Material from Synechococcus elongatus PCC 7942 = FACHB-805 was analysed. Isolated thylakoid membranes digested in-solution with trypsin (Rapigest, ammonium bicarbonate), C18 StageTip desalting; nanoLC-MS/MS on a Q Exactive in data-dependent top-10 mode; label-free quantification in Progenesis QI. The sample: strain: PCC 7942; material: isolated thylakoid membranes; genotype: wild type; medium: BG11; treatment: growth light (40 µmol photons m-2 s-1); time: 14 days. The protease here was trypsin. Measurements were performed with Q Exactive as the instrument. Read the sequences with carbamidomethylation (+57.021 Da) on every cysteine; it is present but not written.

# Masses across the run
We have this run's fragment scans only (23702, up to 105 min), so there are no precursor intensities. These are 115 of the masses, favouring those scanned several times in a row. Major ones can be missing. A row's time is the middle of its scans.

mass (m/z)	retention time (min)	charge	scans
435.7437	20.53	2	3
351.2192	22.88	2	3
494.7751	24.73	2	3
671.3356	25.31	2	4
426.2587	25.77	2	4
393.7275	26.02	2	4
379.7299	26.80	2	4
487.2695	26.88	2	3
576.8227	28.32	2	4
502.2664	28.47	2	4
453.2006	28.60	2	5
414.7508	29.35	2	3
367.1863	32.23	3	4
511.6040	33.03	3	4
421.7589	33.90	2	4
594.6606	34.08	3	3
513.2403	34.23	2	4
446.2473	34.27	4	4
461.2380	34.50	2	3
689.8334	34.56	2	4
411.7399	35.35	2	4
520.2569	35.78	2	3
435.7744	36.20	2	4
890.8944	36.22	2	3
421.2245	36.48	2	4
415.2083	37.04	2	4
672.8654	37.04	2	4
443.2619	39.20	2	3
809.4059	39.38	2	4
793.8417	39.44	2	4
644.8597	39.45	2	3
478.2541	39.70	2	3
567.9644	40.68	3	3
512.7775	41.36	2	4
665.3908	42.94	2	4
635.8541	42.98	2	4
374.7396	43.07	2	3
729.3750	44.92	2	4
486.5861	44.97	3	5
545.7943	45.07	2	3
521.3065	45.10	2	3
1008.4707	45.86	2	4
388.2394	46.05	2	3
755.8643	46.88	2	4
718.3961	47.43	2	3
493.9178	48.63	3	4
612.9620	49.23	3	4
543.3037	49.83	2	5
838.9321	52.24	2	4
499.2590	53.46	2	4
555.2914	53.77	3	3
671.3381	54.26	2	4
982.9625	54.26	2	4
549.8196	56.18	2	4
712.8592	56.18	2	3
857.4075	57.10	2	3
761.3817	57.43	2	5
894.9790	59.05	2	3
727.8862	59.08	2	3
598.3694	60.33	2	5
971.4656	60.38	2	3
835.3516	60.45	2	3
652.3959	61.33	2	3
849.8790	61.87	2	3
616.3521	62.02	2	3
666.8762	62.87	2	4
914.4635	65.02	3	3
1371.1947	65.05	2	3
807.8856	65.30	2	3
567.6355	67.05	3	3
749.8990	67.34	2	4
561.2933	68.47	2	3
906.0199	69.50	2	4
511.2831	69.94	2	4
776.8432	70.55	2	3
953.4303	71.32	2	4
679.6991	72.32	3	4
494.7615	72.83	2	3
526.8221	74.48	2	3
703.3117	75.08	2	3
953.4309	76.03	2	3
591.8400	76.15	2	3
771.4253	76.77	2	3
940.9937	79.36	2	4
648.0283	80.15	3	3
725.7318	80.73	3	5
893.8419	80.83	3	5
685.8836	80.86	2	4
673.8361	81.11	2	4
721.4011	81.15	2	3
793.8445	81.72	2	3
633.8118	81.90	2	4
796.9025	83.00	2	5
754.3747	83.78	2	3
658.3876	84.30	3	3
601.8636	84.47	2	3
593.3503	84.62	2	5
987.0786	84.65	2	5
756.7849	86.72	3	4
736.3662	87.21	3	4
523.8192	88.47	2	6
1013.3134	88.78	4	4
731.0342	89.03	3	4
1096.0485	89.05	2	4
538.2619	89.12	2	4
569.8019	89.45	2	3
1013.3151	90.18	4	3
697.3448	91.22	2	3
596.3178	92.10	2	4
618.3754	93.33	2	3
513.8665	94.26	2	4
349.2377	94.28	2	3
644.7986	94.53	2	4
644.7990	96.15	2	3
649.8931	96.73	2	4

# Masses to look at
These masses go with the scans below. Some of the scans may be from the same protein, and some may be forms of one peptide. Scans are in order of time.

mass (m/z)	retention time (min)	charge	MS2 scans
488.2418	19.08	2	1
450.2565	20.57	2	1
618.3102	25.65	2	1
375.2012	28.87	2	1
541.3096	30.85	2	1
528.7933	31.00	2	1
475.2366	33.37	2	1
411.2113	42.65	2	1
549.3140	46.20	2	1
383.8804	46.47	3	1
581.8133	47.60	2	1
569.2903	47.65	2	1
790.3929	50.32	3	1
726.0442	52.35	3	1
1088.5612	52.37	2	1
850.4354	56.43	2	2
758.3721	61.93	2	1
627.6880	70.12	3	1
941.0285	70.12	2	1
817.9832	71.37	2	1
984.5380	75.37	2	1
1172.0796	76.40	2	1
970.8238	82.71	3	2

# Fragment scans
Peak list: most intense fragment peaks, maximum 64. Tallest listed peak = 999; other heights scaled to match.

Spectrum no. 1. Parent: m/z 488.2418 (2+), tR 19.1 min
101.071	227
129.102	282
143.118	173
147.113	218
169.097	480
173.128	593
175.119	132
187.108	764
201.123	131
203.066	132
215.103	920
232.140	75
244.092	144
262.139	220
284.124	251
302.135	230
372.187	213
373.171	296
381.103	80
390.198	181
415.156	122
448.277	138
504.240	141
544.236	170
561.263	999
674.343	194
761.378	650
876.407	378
Fragment annotation: 147.11 [y(1) +K], 262.14 [y(2) +D], 390.20 [y(3) +Q], 504.24 [y(4) +N], 561.26 [y(5) +G], 674.34 [y(6) +I], 761.38 [y(7) +S], 876.41 [y(8) +D], 215.10 [b(2) +VD], 302.14 [b(3) +S], 129.10 [y(1)-18], 372.19 [y(3)-18], 373.17 [y(3)-17], 544.24 [y(5)-17], 284.12 [b(3)-18], 187.11 [a(2)], 173.13 [internal-SI-28], 201.12 [internal-SI], 203.07 [internal-DS], 244.09 [internal-QD], 415.16 [internal-GNQD], 101.07 [Imm-Q]
Possible sequences:
1. VDSIGNQDK 99%

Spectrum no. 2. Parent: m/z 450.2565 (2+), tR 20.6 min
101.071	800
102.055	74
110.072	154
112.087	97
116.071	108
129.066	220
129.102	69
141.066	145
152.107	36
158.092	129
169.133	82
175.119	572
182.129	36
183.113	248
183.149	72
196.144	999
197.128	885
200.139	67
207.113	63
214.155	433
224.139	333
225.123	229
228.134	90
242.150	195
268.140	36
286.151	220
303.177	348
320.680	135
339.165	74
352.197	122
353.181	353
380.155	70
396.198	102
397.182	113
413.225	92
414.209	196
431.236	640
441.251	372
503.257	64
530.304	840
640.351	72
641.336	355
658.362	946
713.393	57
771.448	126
Fragment annotation: 175.12 [y(1) +R], 303.18 [y(2) +Q], 431.24 [y(3) +Q], 530.30 [y(4) +V], 658.36 [y(5) +Q], 771.45 [y(6) +L], 242.15 [b(2) +QL], 158.09 [y(1)-17], 286.15 [y(2)-17], 413.23 [y(3)-18], 414.21 [y(3)-17], 641.34 [y(5)-17], 224.14 [b(2)-18], 225.12 [b(2)-17], 352.20 [b(3)-18], 353.18 [b(3)-17], 101.07 [a(1)], 214.16 [a(2)], 441.25 [prec-18^2], 200.14 [internal-QV-28], 228.13 [internal-QV], 112.09 [Imm-R-17]
Possible sequences:
1. QLQVQQR 99%

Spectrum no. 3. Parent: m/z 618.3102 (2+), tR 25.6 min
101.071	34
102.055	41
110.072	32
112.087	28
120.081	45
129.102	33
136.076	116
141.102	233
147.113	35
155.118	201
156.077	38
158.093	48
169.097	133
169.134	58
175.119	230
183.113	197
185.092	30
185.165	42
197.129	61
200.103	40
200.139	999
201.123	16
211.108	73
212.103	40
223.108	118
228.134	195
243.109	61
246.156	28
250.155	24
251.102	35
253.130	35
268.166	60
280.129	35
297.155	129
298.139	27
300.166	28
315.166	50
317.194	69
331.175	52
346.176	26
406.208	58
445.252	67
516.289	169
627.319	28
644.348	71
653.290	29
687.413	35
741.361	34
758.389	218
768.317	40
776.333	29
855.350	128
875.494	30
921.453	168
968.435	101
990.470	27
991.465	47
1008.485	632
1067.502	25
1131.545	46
Fragment annotation: 175.12 [y(1) +R], 246.16 [y(2) +A], 317.19 [y(3) +A], 445.25 [y(4) +Q], 516.29 [y(5) +A], 644.35 [y(6) +Q], 758.39 [y(7) +N], 921.45 [y(8) +Y], 1008.49 [y(9) +S], 228.13 [b(2) +NI], 315.17 [b(3) +S], 990.47 [b(9)], 158.09 [y(1)-17], 300.17 [y(3)-17], 627.32 [y(6)-17], 741.36 [y(7)-17], 991.47 [y(9)-17], 211.11 [b(2)-17], 297.16 [b(3)-18], 298.14 [b(3)-17], 200.14 [a(2)], 183.11 [internal-IS-18], 200.10 [internal-QA], 201.12 [internal-IS], 223.11 [internal-SY-28], 243.11 [internal-NQ], 251.10 [internal-SY], 101.07 [Imm-Q], 112.09 [Imm-R-17], 136.08 [Imm-Y]
Possible sequences:
1. NISYNQAQAAR 99%

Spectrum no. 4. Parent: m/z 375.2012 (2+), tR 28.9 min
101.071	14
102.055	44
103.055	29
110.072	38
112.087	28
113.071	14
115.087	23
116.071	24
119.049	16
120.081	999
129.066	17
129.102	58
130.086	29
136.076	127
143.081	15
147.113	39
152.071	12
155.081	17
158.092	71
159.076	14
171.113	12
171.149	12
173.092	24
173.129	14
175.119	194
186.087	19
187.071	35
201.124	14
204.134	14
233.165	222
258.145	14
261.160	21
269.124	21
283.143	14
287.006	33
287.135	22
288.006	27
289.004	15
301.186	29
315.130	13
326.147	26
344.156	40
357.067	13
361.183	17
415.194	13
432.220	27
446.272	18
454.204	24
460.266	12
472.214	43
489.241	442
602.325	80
Fragment annotation: 175.12 [y(1) +R], 361.18 [y(3) +GE], 432.22 [y(4) +A], 489.24 [y(5) +G], 602.33 [y(6) +L], 261.16 [b(2) +FL], 158.09 [y(1)-17], 287.14 [y(2)-17], 344.16 [y(3)-17], 415.19 [y(4)-17], 472.21 [y(5)-17], 233.17 [a(2)], 101.07 [internal-GA-28], 129.07 [internal-GA], 159.08 [internal-GE-28], 171.11 [internal-LG], 186.09 [internal-GAG], 187.07 [internal-GE], 315.13 [internal-GAGE], 102.06 [Imm-E], 112.09 [Imm-R-17], 120.08 [Imm-F]
Possible sequences:
1. FLGAGER 98%

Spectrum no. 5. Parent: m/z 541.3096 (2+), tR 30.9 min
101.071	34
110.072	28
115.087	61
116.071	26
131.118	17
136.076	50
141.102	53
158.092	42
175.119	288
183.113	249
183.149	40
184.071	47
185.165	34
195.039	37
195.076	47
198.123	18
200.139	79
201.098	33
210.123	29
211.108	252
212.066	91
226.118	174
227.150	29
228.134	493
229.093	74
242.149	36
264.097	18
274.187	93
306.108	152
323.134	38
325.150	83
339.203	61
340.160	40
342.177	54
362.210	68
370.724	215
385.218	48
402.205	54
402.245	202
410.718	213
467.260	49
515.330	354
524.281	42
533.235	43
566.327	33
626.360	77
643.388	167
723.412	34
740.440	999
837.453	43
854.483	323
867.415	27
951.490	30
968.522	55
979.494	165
Fragment annotation: 175.12 [y(1) +R], 274.19 [y(2) +V], 402.25 [y(3) +Q], 515.33 [y(4) +I], 643.39 [y(5) +Q], 740.44 [y(6) +P], 370.72 [y(6)^2], 854.48 [y(7) +N], 968.52 [y(8) +N], 228.13 [b(2) +LN], 342.18 [b(3) +N], 158.09 [y(1)-17], 385.22 [y(3)-17], 626.36 [y(5)-17], 723.41 [y(6)-17], 362.21 [y(6)-17^2], 837.45 [y(7)-17], 210.12 [b(2)-18], 211.11 [b(2)-17], 325.15 [b(3)-17], 200.14 [a(2)], 198.12 [internal-PQ-28], 201.10 [internal-NN-28], 226.12 [internal-PQ], 229.09 [internal-NN], 242.15 [internal-QI], 339.20 [internal-PQI], 340.16 [internal-NPQ], 467.26 [internal-PQIQ], 566.33 [internal-PQIQV], 101.07 [Imm-Q]
Possible sequences:
1. LNNPQIQVR 99%

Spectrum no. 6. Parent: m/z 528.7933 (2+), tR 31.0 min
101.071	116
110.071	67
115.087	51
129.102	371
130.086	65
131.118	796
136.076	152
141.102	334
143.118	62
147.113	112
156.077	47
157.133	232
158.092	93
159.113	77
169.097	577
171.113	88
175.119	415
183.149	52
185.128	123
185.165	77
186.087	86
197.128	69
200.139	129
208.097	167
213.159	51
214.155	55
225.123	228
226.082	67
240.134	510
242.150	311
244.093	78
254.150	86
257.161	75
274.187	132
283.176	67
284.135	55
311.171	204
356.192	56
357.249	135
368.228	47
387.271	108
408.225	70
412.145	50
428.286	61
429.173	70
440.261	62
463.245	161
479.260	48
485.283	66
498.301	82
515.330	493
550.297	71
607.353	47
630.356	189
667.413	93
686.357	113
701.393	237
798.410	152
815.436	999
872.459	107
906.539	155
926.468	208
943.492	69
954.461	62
Fragment annotation: 175.12 [y(1) +R], 274.19 [y(2) +V], 387.27 [y(3) +L], 515.33 [y(4) +Q], 630.36 [y(5) +D], 701.39 [y(6) +A], 815.44 [y(7) +N], 408.23 [y(7)^2], 943.49 [y(8) +Q], 242.15 [b(2) +LQ], 356.19 [b(3) +N], 158.09 [y(1)-17], 257.16 [y(2)-17], 498.30 [y(4)-17], 798.41 [y(7)-17], 926.47 [y(8)-17], 463.25 [y(8)-18^2], 225.12 [b(2)-17], 214.16 [a(2)], 185.17 [internal-LV-28], 186.09 [internal-NA], 213.16 [internal-LV], 244.09 [internal-DQ], 429.17 [internal-QNAD], 101.07 [Imm-Q]
Possible sequences:
1. LQNADQLVR 99%

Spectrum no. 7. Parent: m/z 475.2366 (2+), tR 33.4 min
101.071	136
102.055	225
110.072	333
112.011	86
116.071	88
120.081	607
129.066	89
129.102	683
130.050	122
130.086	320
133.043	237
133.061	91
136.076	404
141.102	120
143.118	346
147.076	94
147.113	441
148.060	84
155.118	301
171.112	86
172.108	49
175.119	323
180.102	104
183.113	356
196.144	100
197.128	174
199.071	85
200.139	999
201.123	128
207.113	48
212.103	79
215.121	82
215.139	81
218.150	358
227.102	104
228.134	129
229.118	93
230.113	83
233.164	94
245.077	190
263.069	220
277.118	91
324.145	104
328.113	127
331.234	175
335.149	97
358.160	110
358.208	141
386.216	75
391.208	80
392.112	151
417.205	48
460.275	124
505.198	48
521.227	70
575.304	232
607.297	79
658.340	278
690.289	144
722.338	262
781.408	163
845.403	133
Fragment annotation: 147.11 [y(1) +K], 218.15 [y(2) +A], 331.23 [y(3) +L], 460.28 [y(4) +E], 575.30 [y(5) +D], 722.34 [y(6) +M[+15.9949]], 228.13 [b(2) +NL], 129.10 [y(1)-18], 130.09 [y(1)-17], 201.12 [y(2)-17], 658.34 [y(6)-64], 200.14 [a(2)], 358.16 [internal-DEL], 392.11 [internal-M[+15.9949]DE], 505.20 [internal-LM[+15.9949]DE], 102.06 [Imm-E]
Possible sequences:
1. NLM[+15.9949]DELAK 95%

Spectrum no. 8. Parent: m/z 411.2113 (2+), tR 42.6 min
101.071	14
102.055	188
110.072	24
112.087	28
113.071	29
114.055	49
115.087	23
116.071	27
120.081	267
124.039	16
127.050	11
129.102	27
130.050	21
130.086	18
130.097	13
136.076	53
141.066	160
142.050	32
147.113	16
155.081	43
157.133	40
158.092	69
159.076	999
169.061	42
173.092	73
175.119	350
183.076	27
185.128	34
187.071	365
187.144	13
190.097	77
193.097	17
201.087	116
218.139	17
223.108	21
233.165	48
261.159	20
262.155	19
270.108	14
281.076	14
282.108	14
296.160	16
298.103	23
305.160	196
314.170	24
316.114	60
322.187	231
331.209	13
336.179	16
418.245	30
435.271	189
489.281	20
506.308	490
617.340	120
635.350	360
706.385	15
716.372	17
Fragment annotation: 175.12 [y(1) +R], 322.19 [y(2) +F], 435.27 [y(3) +L], 506.31 [y(4) +A], 635.35 [y(5) +E], 706.39 [y(6) +A], 187.07 [b(2) +DA], 316.11 [b(3) +E], 158.09 [y(1)-17], 305.16 [y(2)-17], 418.25 [y(3)-17], 489.28 [y(4)-17], 617.34 [y(5)-18], 169.06 [b(2)-18], 298.10 [b(3)-18], 159.08 [a(2)], 157.13 [internal-AL-28], 173.09 [internal-AE-28], 183.08 [internal-AE-18], 185.13 [internal-AL], 201.09 [internal-AE], 233.17 [internal-LF-28], 261.16 [internal-LF], 296.16 [internal-EAL-18], 314.17 [internal-EAL], 102.06 [Imm-E], 112.09 [Imm-R-17], 120.08 [Imm-F]
Possible sequences:
1. DAEALFR 99%

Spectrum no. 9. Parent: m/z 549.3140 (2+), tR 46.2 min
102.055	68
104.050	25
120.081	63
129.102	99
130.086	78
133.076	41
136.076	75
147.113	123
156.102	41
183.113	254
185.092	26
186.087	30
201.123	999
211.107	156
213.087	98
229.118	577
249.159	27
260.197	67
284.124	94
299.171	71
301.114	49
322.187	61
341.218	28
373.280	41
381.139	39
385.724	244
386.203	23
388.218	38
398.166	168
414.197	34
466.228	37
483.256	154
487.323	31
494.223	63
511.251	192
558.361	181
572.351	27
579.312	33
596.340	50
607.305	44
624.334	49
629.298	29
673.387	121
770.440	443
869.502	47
Fragment annotation: 147.11 [y(1) +K], 260.20 [y(2) +L], 373.28 [y(3) +L], 487.32 [y(4) +N], 558.36 [y(5) +A], 673.39 [y(6) +D], 770.44 [y(7) +P], 385.72 [y(7)^2], 869.50 [y(8) +V], 229.12 [b(2) +EV], 129.10 [y(1)-18], 130.09 [y(1)-17], 211.11 [b(2)-18], 102.06 [a(1)], 201.12 [a(2)], 185.09 [internal-PD-28], 186.09 [internal-AN], 213.09 [internal-PD], 284.12 [internal-PDA], 299.17 [internal-ANL], 301.11 [internal-DAN], 341.22 [internal-NLL], 398.17 [internal-PDAN], 414.20 [internal-DANL], 511.25 [internal-PDANL], 624.33 [internal-PDANLL]
Possible sequences:
1. EVVPDANLLK 99%

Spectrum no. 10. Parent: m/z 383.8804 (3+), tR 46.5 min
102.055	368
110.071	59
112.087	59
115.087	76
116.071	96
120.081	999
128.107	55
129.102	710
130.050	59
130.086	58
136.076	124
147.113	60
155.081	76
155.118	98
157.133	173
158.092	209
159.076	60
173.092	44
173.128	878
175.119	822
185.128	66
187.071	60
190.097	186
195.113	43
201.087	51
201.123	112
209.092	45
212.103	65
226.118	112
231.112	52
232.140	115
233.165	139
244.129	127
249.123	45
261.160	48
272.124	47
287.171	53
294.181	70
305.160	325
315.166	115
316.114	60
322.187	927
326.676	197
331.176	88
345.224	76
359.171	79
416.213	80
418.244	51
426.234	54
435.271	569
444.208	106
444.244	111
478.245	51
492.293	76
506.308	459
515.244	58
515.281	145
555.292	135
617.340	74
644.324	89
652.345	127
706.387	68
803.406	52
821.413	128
Relative to scan 8, this peptide measures about 328.21 Da heavier. Shared peaks include that scan's y(1), y(2), y(3), y(4) and y(6). Moved by the same mass: scan 8's b(2) to 515.28 (b(5) here), b(3) to 644.32 (b(6) here).
Fragment annotation: 175.12 [y(1) +R], 322.19 [y(2) +F], 435.27 [y(3) +L], 506.31 [y(4) +A], 706.39 [y(6) +AE], 821.41 [y(7) +D], 201.12 [b(2) +SL], 444.24 [b(4) +KD], 515.28 [b(5) +A], 644.32 [b(6) +E], 158.09 [y(1)-17], 305.16 [y(2)-17], 418.24 [y(3)-17], 617.34 [y(5)-18], 803.41 [y(7)-18], 426.23 [b(4)-18], 173.13 [a(2)], 157.13 [internal-AL-28], 159.08 [internal-DA-28], 173.09 [internal-AE-28], 185.13 [internal-AL], 187.07 [internal-DA], 201.09 [internal-AE], 233.17 [internal-LF-28], 244.13 [internal-KD], 261.16 [internal-LF], 272.12 [internal-AEA], 315.17 [internal-KDA], 316.11 [internal-DAE], 444.21 [internal-KDAE], 102.06 [Imm-E], 112.09 [Imm-R-17], 120.08 [Imm-F]
Possible sequences:
1. SLKDAEALFR 99%

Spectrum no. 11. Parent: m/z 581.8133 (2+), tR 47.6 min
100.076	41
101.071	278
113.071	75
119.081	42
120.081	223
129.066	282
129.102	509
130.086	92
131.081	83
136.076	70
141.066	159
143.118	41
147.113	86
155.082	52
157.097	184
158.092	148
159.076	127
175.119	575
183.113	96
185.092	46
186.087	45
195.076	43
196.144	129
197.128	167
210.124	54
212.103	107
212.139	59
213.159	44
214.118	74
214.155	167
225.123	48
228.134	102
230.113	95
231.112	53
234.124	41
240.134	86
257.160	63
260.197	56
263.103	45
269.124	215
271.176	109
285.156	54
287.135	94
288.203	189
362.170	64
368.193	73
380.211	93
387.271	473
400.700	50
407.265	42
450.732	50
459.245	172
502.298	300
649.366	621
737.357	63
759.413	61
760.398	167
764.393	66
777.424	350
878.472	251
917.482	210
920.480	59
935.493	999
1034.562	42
Fragment annotation: 175.12 [y(1) +R], 288.20 [y(2) +L], 387.27 [y(3) +V], 502.30 [y(4) +D], 649.37 [y(5) +F], 777.42 [y(6) +Q], 878.47 [y(7) +T], 935.49 [y(8) +G], 1034.56 [y(9) +V], 129.07 [b(2) +AG], 228.13 [b(3) +V], 285.16 [b(4) +G], 158.09 [y(1)-17], 271.18 [y(2)-17], 759.41 [y(6)-18], 760.40 [y(6)-17], 380.21 [y(6)-18^2], 917.48 [y(8)-18], 459.25 [y(8)-18^2], 210.12 [b(3)-18], 368.19 [b(5)-18], 101.07 [a(2)], 257.16 [a(4)], 129.10 [internal-GV-28], 131.08 [internal-GT-28], 141.07 [internal-GT-18], 157.10 [internal-GV], 159.08 [internal-GT], 212.10 [internal-TQ-18], 213.16 [internal-VL], 214.12 [internal-GVG], 230.11 [internal-TQ], 263.10 [internal-FD], 269.12 [internal-GTQ-18], 287.14 [internal-GTQ], 362.17 [internal-FDV], 120.08 [Imm-F]
Possible sequences:
1. AGVGTQFDVLR 99%

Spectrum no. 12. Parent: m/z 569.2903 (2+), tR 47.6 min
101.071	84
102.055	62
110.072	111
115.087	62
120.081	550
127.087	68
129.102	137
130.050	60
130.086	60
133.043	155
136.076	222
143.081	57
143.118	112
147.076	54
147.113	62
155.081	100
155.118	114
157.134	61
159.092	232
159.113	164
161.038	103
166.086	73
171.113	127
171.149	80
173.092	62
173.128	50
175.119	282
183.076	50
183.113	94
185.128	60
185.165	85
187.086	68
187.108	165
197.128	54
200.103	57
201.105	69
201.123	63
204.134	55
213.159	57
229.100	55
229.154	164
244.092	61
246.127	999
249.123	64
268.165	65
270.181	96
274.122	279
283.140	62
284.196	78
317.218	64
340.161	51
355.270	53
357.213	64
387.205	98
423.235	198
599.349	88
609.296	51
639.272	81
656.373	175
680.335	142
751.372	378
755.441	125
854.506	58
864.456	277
Fragment annotation: 175.12 [y(1) +R], 423.24 [y(3) +TF], 609.30 [y(5) +AD], 680.34 [y(6) +A], 751.37 [y(7) +A], 864.46 [y(8) +I], 274.12 [b(2) +CL], 387.21 [b(3) +I], 133.04 [a(1)], 246.13 [a(2)], 115.09 [internal-AA-28], 143.08 [internal-AA], 157.13 [internal-IA-28], 185.13 [internal-IA], 249.12 [internal-TF], 120.08 [Imm-F]
Possible sequences:
1. CLIAAADTFR 99%
Further peaks fit a co-eluting peptide: IGIVVGPGGAIGK, 2+, precursor 569.35. Ions: 147.11 [y(1)], 171.11 [b(2)], 204.13 [y(2)], 284.20 [b(3)], 317.22 [y(3)], 599.35 [y(7)], 656.37 [y(8)], 755.44 [y(9)], 854.51 [y(10)]

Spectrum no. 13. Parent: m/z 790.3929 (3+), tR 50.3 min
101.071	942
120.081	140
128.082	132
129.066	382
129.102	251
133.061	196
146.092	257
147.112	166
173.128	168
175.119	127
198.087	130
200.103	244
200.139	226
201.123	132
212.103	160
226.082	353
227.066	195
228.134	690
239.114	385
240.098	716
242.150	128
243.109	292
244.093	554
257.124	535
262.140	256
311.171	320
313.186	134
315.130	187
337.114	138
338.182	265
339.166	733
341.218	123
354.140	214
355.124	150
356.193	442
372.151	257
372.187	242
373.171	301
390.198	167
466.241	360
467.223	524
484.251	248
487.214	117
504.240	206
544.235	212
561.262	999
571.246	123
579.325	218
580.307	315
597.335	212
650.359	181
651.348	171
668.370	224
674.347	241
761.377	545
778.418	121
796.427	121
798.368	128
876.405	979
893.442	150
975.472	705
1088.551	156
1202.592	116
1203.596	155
Relative to scan 1, the neutral mass is about 1393.69 Da heavier. Shared peaks include scan 1's y(1), y(2), y(3), y(4), y(5), y(6), y(7) and y(8).
Fragment annotation: 147.11 [y(1) +K], 262.14 [y(2) +D], 390.20 [y(3) +Q], 504.24 [y(4) +N], 561.26 [y(5) +G], 674.35 [y(6) +I], 761.38 [y(7) +S], 876.41 [y(8) +D], 975.47 [y(9) +V], 1088.55 [y(10) +L], 1202.59 [y(11) +N], 257.12 [b(2) +QQ], 356.19 [b(3) +V], 484.25 [b(4) +Q], 597.34 [b(5) +L], 668.37 [b(6) +A], 796.43 [b(7) +Q], 129.10 [y(1)-18], 372.19 [y(3)-18], 373.17 [y(3)-17], 487.21 [y(4)-17], 544.24 [y(5)-17], 239.11 [b(2)-18], 240.10 [b(2)-17], 338.18 [b(3)-18], 339.17 [b(3)-17], 466.24 [b(4)-18], 467.22 [b(4)-17], 579.33 [b(5)-18], 580.31 [b(5)-17], 650.36 [b(6)-18], 651.35 [b(6)-17], 778.42 [b(7)-18], 893.44 [b(8)-18], 101.07 [a(1)], 173.13 [internal-SI-28], 200.10 [internal-AQ], 200.14 [internal-QV-28], 201.12 [internal-SI], 228.13 [internal-QV], 242.15 [internal-QL], 243.11 [internal-QN], 244.09 [internal-QD], 313.19 [internal-QLA], 315.13 [internal-AQD], 341.22 [internal-VQL], 372.15 [internal-QDQ], 1203.60 [y(11) 13C]
Possible sequences:
1. QQVQLAQDQQNLVDSIGNQDK 99%

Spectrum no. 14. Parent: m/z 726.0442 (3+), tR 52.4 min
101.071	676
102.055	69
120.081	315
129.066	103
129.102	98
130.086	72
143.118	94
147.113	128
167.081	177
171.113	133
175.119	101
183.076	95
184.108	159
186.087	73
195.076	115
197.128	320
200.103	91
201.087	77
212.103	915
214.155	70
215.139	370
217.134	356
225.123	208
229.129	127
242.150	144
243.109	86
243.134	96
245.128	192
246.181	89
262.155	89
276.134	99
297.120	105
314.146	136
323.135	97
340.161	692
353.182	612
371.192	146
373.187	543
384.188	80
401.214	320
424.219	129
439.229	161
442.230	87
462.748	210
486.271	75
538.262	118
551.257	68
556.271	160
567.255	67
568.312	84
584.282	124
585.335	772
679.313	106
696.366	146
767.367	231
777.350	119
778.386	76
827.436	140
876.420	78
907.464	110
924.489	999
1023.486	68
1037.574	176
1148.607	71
Fragment annotation: 147.11 [y(1) +K], 246.18 [y(2) +V], 585.34 [y(5) +PNQ], 827.44 [y(7) +NQ], 924.49 [y(8) +P], 462.75 [y(8)^2], 1037.57 [y(9) +L], 243.13 [b(2) +EL], 371.19 [b(3) +Q], 442.23 [b(4) +A], 556.27 [b(5) +N], 767.37 [b(7) +PN], 129.10 [y(1)-18], 130.09 [y(1)-17], 568.31 [y(5)-17], 696.37 [y(6)-17], 907.46 [y(8)-17], 1148.61 [y(10)-17], 225.12 [b(2)-18], 353.18 [b(3)-18], 424.22 [b(4)-18], 538.26 [b(5)-18], 102.06 [a(1)], 215.14 [a(2)], 184.11 [internal-NP-28], 186.09 [internal-AN], 200.10 [internal-QA], 212.10 [internal-NP], 214.16 [internal-LQ-28], 217.13 [internal-PF-28], 242.15 [internal-LQ], 243.11 [internal-NQ], 245.13 [internal-PF], 276.13 [internal-FQ], 314.15 [internal-QAN], 340.16 [internal-PNQ], 373.19 [internal-PFQ], 439.23 [internal-PNQV], 486.27 [internal-PFQL], 551.26 [internal-PNQPN], 584.28 [internal-PNPFQ], 679.31 [internal-PNQPNQ], 101.07 [Imm-Q], 120.08 [Imm-F]
Possible sequences:
1. ELQANPNPFQLPNQPNQVK 99%

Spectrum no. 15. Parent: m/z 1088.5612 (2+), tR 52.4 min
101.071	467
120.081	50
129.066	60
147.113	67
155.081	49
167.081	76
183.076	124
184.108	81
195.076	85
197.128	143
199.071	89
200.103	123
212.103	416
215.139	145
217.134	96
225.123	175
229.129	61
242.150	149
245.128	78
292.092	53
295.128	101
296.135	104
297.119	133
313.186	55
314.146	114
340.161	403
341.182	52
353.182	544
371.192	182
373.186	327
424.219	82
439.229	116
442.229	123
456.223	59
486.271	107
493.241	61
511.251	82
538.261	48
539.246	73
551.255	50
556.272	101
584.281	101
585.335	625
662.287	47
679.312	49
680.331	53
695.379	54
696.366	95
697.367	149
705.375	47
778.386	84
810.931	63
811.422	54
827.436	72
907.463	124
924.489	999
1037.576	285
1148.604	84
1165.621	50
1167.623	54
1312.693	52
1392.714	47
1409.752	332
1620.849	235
The same neutral mass as scan 14, in a different charge state and at about the same time. Recurring here: that scan's b(3), b(4), b(5), y(1), y(5), y(7), y(8) and y(9).
Fragment annotation: 147.11 [y(1) +K], 585.34 [y(5)], 827.44 [y(7) +NQ], 924.49 [y(8) +P], 1037.58 [y(9) +L], 1165.62 [y(10) +Q], 1312.69 [y(11) +F], 1409.75 [y(12) +P], 705.38 [y(12)^2], 1620.85 [y(14) +PN], 810.93 [y(14)^2], 371.19 [b(3) +ELQ], 442.23 [b(4) +A], 556.27 [b(5) +N], 696.37 [y(6)-17], 907.46 [y(8)-17], 1148.60 [y(10)-17], 1392.71 [y(12)-17], 225.12 [b(2)-18], 353.18 [b(3)-18], 424.22 [b(4)-18], 538.26 [b(5)-18], 539.25 [b(5)-17], 215.14 [a(2)], 184.11 [internal-NP-28], 200.10 [internal-QA], 212.10 [internal-NP], 217.13 [internal-PF-28], 242.15 [internal-LQ], 245.13 [internal-PF], 313.19 [internal-LQA], 314.15 [internal-QAN], 340.16 [internal-PNQ], 373.19 [internal-PFQ], 439.23 [internal-PNQV], 456.22 [internal-PNPF], 486.27 [internal-PFQL], 551.26 [internal-PNQPN], 584.28 [internal-PNPFQ], 679.31 [internal-PNQPNQ], 697.37 [internal-PNPFQL], 101.07 [Imm-Q], 120.08 [Imm-F]
Possible sequences:
1. ELQANPNPFQLPNQPNQVK 99%

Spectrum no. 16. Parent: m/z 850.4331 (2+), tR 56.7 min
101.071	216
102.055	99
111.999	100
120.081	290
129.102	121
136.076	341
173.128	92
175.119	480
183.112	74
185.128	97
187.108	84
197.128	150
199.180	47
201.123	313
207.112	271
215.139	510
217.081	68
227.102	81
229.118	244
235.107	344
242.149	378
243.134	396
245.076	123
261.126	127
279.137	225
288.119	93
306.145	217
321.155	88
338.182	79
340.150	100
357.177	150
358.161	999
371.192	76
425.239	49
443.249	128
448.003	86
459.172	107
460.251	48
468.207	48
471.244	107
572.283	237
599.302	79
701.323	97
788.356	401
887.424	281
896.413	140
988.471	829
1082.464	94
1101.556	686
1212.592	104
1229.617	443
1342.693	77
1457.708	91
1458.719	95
Fragment annotation: 175.12 [y(1) +R], 338.18 [y(2) +Y], 572.28 [y(4) +AY], 701.32 [y(5) +E], 788.36 [y(6) +S], 887.42 [y(7) +V], 988.47 [y(8) +T], 1101.56 [y(9) +L], 1229.62 [y(10) +Q], 1342.69 [y(11) +L], 243.13 [b(2) +LE], 358.16 [b(3) +D], 471.24 [b(4) +L], 599.30 [b(5) +Q], 321.16 [y(2)-17], 1212.59 [y(10)-17], 340.15 [b(3)-18], 215.14 [a(2)], 443.25 [a(4)], 173.13 [internal-TV-28], 183.11 [internal-TV-18], 187.11 [internal-VS], 201.12 [internal-TV], 207.11 [internal-AY-28], 217.08 [internal-SE], 229.12 [internal-DL], 235.11 [internal-AY], 242.15 [internal-LQ], 245.08 [internal-ED], 288.12 [internal-SEA], 357.18 [internal-DLQ], 101.07 [Imm-Q], 102.06 [Imm-E], 136.08 [Imm-Y]
Possible sequences:
1. LEDLQLTVSEAYYR 99%

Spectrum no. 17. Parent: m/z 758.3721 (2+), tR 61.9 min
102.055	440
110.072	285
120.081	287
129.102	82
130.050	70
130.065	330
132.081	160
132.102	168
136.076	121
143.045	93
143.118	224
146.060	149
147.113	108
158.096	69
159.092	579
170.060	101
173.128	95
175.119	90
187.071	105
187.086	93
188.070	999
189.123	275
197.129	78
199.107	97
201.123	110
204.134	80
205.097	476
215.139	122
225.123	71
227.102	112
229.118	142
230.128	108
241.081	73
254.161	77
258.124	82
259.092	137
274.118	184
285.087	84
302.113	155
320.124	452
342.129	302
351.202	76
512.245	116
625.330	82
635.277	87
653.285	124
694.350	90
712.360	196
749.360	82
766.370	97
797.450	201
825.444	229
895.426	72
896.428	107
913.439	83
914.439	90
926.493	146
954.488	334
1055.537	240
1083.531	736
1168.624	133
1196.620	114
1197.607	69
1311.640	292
Fragment annotation: 205.10 [y(1) +W], 320.12 [y(2) +D], 254.16 [b(2) +RP], 512.25 [b(4) +EE], 625.33 [b(5) +I], 712.36 [b(6) +S], 825.44 [b(7) +I], 954.49 [b(8) +E], 1083.53 [b(9) +E], 1196.62 [b(10) +I], 1311.64 [b(11) +D], 187.09 [y(1)-18], 302.11 [y(2)-18], 694.35 [b(6)-18], 797.45 [a(7)], 926.49 [a(8)], 1055.54 [a(9)], 1168.62 [a(10)], 749.36 [prec-18^2], 102.06 [Imm-E], 159.09 [Imm-W]
Possible sequences:
1. RPEEISIEEIDW 99%

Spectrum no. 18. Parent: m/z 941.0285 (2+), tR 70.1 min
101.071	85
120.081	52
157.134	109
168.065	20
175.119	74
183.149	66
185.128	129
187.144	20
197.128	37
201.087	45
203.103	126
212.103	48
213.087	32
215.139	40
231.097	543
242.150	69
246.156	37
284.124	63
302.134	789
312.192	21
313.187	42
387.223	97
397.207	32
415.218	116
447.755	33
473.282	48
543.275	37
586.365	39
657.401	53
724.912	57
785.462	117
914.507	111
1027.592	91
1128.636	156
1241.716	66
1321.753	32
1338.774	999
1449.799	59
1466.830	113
Fragment annotation: 175.12 [y(1) +R], 246.16 [y(2) +A], 473.28 [y(4) +NL], 586.37 [y(5) +L], 657.40 [y(6) +A], 785.46 [y(7) +Q], 914.51 [y(8) +E], 1027.59 [y(9) +L], 1128.64 [y(10) +T], 1241.72 [y(11) +L], 1338.77 [y(12) +P], 1466.83 [y(13) +Q], 231.10 [b(2) +TE], 302.13 [b(3) +A], 415.22 [b(4) +L], 543.28 [b(5) +Q], 1321.75 [y(12)-17], 1449.80 [y(13)-17], 724.91 [y(13)-18^2], 213.09 [b(2)-18], 284.12 [b(3)-18], 397.21 [b(4)-18], 203.10 [a(2)], 387.22 [a(4)], 157.13 [internal-AL-28], 185.13 [internal-AL], 187.14 [internal-LT-28], 197.13 [internal-LT-18], 201.09 [internal-EA], 215.14 [internal-LT], 242.15 [internal-LQ], 312.19 [internal-PLT], 313.19 [internal-ALQ], 101.07 [Imm-Q]
Possible sequences:
1. TEALQPLTLEQALNLAR 99%

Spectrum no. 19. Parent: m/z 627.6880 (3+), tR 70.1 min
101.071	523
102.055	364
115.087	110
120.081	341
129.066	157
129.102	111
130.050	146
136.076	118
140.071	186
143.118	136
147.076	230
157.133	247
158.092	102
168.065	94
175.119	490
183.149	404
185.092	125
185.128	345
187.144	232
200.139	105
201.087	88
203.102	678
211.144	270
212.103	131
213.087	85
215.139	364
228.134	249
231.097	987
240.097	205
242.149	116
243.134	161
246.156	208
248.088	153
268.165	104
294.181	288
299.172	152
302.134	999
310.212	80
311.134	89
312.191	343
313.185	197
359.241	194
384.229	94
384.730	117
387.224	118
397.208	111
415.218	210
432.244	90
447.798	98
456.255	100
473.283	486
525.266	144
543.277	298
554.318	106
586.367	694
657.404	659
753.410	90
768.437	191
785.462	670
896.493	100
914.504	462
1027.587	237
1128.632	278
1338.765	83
The same neutral mass as scan 18, at another charge and at about the same time. The peaks in common include scan 18's y(4), y(5), y(6), y(7), y(8), y(9), y(10) and y(12).
Fragment annotation: 175.12 [y(1) +R], 246.16 [y(2) +A], 359.24 [y(3) +L], 473.28 [y(4) +N], 586.37 [y(5) +L], 657.40 [y(6) +A], 785.46 [y(7) +Q], 914.50 [y(8) +E], 1027.59 [y(9) +L], 1128.63 [y(10) +T], 1338.77 [y(12) +PL], 231.10 [b(2) +TE], 302.13 [b(3) +A], 415.22 [b(4) +L], 543.28 [b(5) +Q], 753.41 [b(7) +PL], 158.09 [y(1)-17], 456.26 [y(4)-17], 768.44 [y(7)-17], 896.49 [y(8)-18], 213.09 [b(2)-18], 397.21 [b(4)-18], 525.27 [b(5)-18], 203.10 [a(2)], 387.22 [a(4)], 157.13 [internal-AL-28], 183.15 [internal-PL-28], 185.13 [internal-AL], 187.14 [internal-LT-28], 200.14 [internal-LN-28], 201.09 [internal-EA], 211.14 [internal-PL], 215.14 [internal-LT], 228.13 [internal-LN], 242.15 [internal-LQ], 243.13 [internal-LE], 294.18 [internal-PLT-18], 299.17 [internal-ALN], 312.19 [internal-PLT], 313.19 [internal-ALQ], 554.32 [internal-PLTLE], 101.07 [Imm-Q], 102.06 [Imm-E]
Possible sequences:
1. TEALQPLTLEQALNLAR 99%

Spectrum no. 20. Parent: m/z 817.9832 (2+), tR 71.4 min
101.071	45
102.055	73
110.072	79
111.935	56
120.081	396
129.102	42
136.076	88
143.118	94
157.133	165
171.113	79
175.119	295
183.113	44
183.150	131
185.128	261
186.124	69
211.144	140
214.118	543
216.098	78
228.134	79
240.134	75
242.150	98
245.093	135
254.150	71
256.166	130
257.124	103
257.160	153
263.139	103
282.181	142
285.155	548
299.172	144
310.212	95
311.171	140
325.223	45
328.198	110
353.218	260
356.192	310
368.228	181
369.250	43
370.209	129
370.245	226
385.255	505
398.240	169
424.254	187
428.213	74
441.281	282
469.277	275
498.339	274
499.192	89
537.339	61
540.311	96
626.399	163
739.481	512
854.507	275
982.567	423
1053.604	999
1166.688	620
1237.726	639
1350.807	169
Fragment annotation: 175.12 [y(1) +R], 385.26 [y(3) +PI], 498.34 [y(4) +L], 626.40 [y(5) +Q], 739.48 [y(6) +L], 854.51 [y(7) +D], 982.57 [y(8) +Q], 1053.60 [y(9) +A], 1166.69 [y(10) +I], 1237.73 [y(11) +A], 1350.81 [y(12) +L], 214.12 [b(3) +GGV], 285.16 [b(4) +A], 398.24 [b(5) +L], 469.28 [b(6) +A], 368.23 [y(3)-17], 186.12 [a(3)], 257.16 [a(4)], 370.25 [a(5)], 441.28 [a(6)], 143.12 [internal-VA-28], 157.13 [internal-AL-28], 171.11 [internal-VA], 183.15 [internal-LP-28], 185.13 [internal-AL], 211.14 [internal-LP], 228.13 [internal-GVA], 242.15 [internal-LQ], 256.17 [internal-ALA], 369.25 [internal-ALAI], 428.21 [internal-IAQD], 101.07 [Imm-Q]
Possible sequences:
1. GGVALAIAQDLQLPIR 99%

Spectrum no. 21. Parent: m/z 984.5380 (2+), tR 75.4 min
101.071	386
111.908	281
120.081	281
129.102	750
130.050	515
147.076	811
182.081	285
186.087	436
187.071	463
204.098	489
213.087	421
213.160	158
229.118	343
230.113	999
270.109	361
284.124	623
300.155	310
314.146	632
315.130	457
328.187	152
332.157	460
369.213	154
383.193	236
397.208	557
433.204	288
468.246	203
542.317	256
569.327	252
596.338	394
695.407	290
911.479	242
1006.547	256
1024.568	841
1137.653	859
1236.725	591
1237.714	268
Fragment annotation: 147.08 [y(1) +Q], 204.10 [y(2) +G], 332.16 [y(3) +Q], 433.20 [y(4) +T], 596.34 [b(6)], 695.41 [b(7) +V], 911.48 [b(9) +ES], 1024.57 [b(10) +L], 1137.65 [b(11) +L], 569.33 [b(11)^2], 1236.73 [b(12) +V], 130.05 [y(1)-17], 186.09 [y(2)-18], 187.07 [y(2)-17], 314.15 [y(3)-18], 315.13 [y(3)-17], 1006.55 [b(10)-18], 213.09 [internal-PD], 213.16 [internal-IV], 229.12 [internal-VE], 230.11 [internal-TQ], 284.12 [internal-APD], 300.16 [internal-DAI], 328.19 [internal-VLD], 397.21 [internal-PDAI], 101.07 [Imm-Q]
Possible sequences:
1. KAPDAIVESLLVLDATQGQ 99%

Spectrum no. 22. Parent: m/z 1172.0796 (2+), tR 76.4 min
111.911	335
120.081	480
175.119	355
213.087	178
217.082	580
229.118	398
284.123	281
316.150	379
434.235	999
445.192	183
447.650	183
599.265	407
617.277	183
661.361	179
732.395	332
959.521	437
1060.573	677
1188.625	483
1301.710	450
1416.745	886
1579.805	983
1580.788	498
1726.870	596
Fragment annotation: 175.12 [y(1) +R], 434.24 [y(4) +GTT], 661.36 [y(6) +NI], 732.40 [y(7) +A], 959.52 [y(9) +NL], 1060.57 [y(10) +T], 1188.63 [y(11) +Q], 1301.71 [y(12) +L], 1416.75 [y(13) +D], 1579.81 [y(14) +Y], 1726.87 [y(15) +F], 217.08 [b(2) +TD], 316.15 [b(3) +V], 445.19 [b(4) +E], 617.28 [b(6) +TA], 599.27 [b(6)-18], 229.12 [internal-VE], 120.08 [Imm-F]
Possible sequences:
1. TDVETAFYDLQTNLANIGTTR 99%

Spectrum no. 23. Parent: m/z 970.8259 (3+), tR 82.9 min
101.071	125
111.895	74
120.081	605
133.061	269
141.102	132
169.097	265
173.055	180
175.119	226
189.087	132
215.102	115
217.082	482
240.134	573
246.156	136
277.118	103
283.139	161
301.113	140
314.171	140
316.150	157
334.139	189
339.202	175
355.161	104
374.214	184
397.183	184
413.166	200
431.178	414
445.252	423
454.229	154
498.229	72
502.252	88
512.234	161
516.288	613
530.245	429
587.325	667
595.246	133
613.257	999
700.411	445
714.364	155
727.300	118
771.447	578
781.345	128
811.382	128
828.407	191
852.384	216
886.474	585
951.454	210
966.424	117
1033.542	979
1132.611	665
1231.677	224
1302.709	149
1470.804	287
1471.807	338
Fragment annotation: 175.12 [y(1) +R], 246.16 [y(2) +A], 374.21 [y(3) +Q], 445.25 [y(4) +A], 516.29 [y(5) +A], 587.33 [y(6) +A], 700.41 [y(7) +I], 771.45 [y(8) +A], 886.47 [y(9) +D], 1033.54 [y(10) +F], 1132.61 [y(11) +V], 1231.68 [y(12) +V], 1302.71 [y(13) +A], 1470.80 [y(15) +PA], 217.08 [b(2) +SE], 316.15 [b(3) +V], 431.18 [b(4) +D], 530.25 [b(5) +V], 714.36 [b(7) +IA], 828.41 [b(8) +N], 413.17 [b(4)-18], 512.23 [b(5)-18], 811.38 [b(8)-17], 189.09 [a(2)], 502.25 [a(5)], 141.10 [internal-PA-28], 169.10 [internal-PA], 215.10 [internal-VD], 240.13 [internal-PAA], 283.14 [internal-ANP], 314.17 [internal-VDV], 334.14 [internal-FDA], 339.20 [internal-PAAV], 355.16 [internal-DPAA], 397.18 [internal-NPGQ], 498.23 [internal-PGQNT], 613.26 [internal-PGQNTD], 101.07 [Imm-Q], 120.08 [Imm-F], 1471.81 [y(15) 13C]
Possible sequences:
1. SEVDVIANPGQNTDPAAVVFDAIAAAQAR 99%

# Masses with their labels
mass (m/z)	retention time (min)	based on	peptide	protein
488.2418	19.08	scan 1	VDSIGNQDK	Outer membrane efflux protein (Q31MC8)
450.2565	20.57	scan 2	QLQVQQR	Outer membrane efflux protein (Q31MC8)
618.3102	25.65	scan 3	NISYNQAQAAR	Outer membrane efflux protein (Q31MC8)
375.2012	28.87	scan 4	FLGAGER	ftsY
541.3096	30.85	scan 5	LNNPQIQVR	Outer membrane efflux protein (Q31MC8)
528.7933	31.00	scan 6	LQNADQLVR	Outer membrane efflux protein (Q31MC8)
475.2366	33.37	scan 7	NLM[+15.9949]DELAK	ftsY
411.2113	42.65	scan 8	DAEALFR	Outer membrane efflux protein (Q31MC8)
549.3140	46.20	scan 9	EVVPDANLLK	Outer membrane efflux protein (Q31MC8)
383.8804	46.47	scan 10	SLKDAEALFR	Outer membrane efflux protein (Q31MC8)
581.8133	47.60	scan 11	AGVGTQFDVLR	Outer membrane efflux protein (Q31MC8)
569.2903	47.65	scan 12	CLIAAADTFR	ftsY
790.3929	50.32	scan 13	QQVQLAQDQQNLVDSIGNQDK	Outer membrane efflux protein (Q31MC8)
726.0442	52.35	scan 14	ELQANPNPFQLPNQPNQVK	Outer membrane efflux protein (Q31MC8)
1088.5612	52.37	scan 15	ELQANPNPFQLPNQPNQVK	Outer membrane efflux protein (Q31MC8)
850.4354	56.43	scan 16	LEDLQLTVSEAYYR	Outer membrane efflux protein (Q31MC8)
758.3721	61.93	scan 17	RPEEISIEEIDW	ftsY
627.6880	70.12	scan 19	TEALQPLTLEQALNLAR	Outer membrane efflux protein (Q31MC8)
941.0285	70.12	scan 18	TEALQPLTLEQALNLAR	Outer membrane efflux protein (Q31MC8)
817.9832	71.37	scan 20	GGVALAIAQDLQLPIR	ftsY
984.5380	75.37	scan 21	KAPDAIVESLLVLDATQGQ	ftsY
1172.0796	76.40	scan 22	TDVETAFYDLQTNLANIGTTR	Outer membrane efflux protein (Q31MC8)
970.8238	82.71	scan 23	SEVDVIANPGQNTDPAAVVFDAIAAAQAR	ftsY

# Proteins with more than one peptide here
- Scans 1, 2, 3, 5, 6, 8, 9, 10, 11, 13, 14, 15, 16, 18, 19 and 22: 14 peptides of Outer membrane efflux protein (Synpcc7942_1761, Q31MC8). These scans cover residues 106-167, 258-280, 292-333, 388-398 and 486-506 of its 576 residues.
- Scans 4, 7, 12, 17, 20, 21 and 23: 7 peptides of Signal recognition particle receptor FtsY (ftsY, Q31KB7). These scans cover residues 202-213, 346-355, 369-397, 415-422, 430-448 and 477-499 of its 518 residues.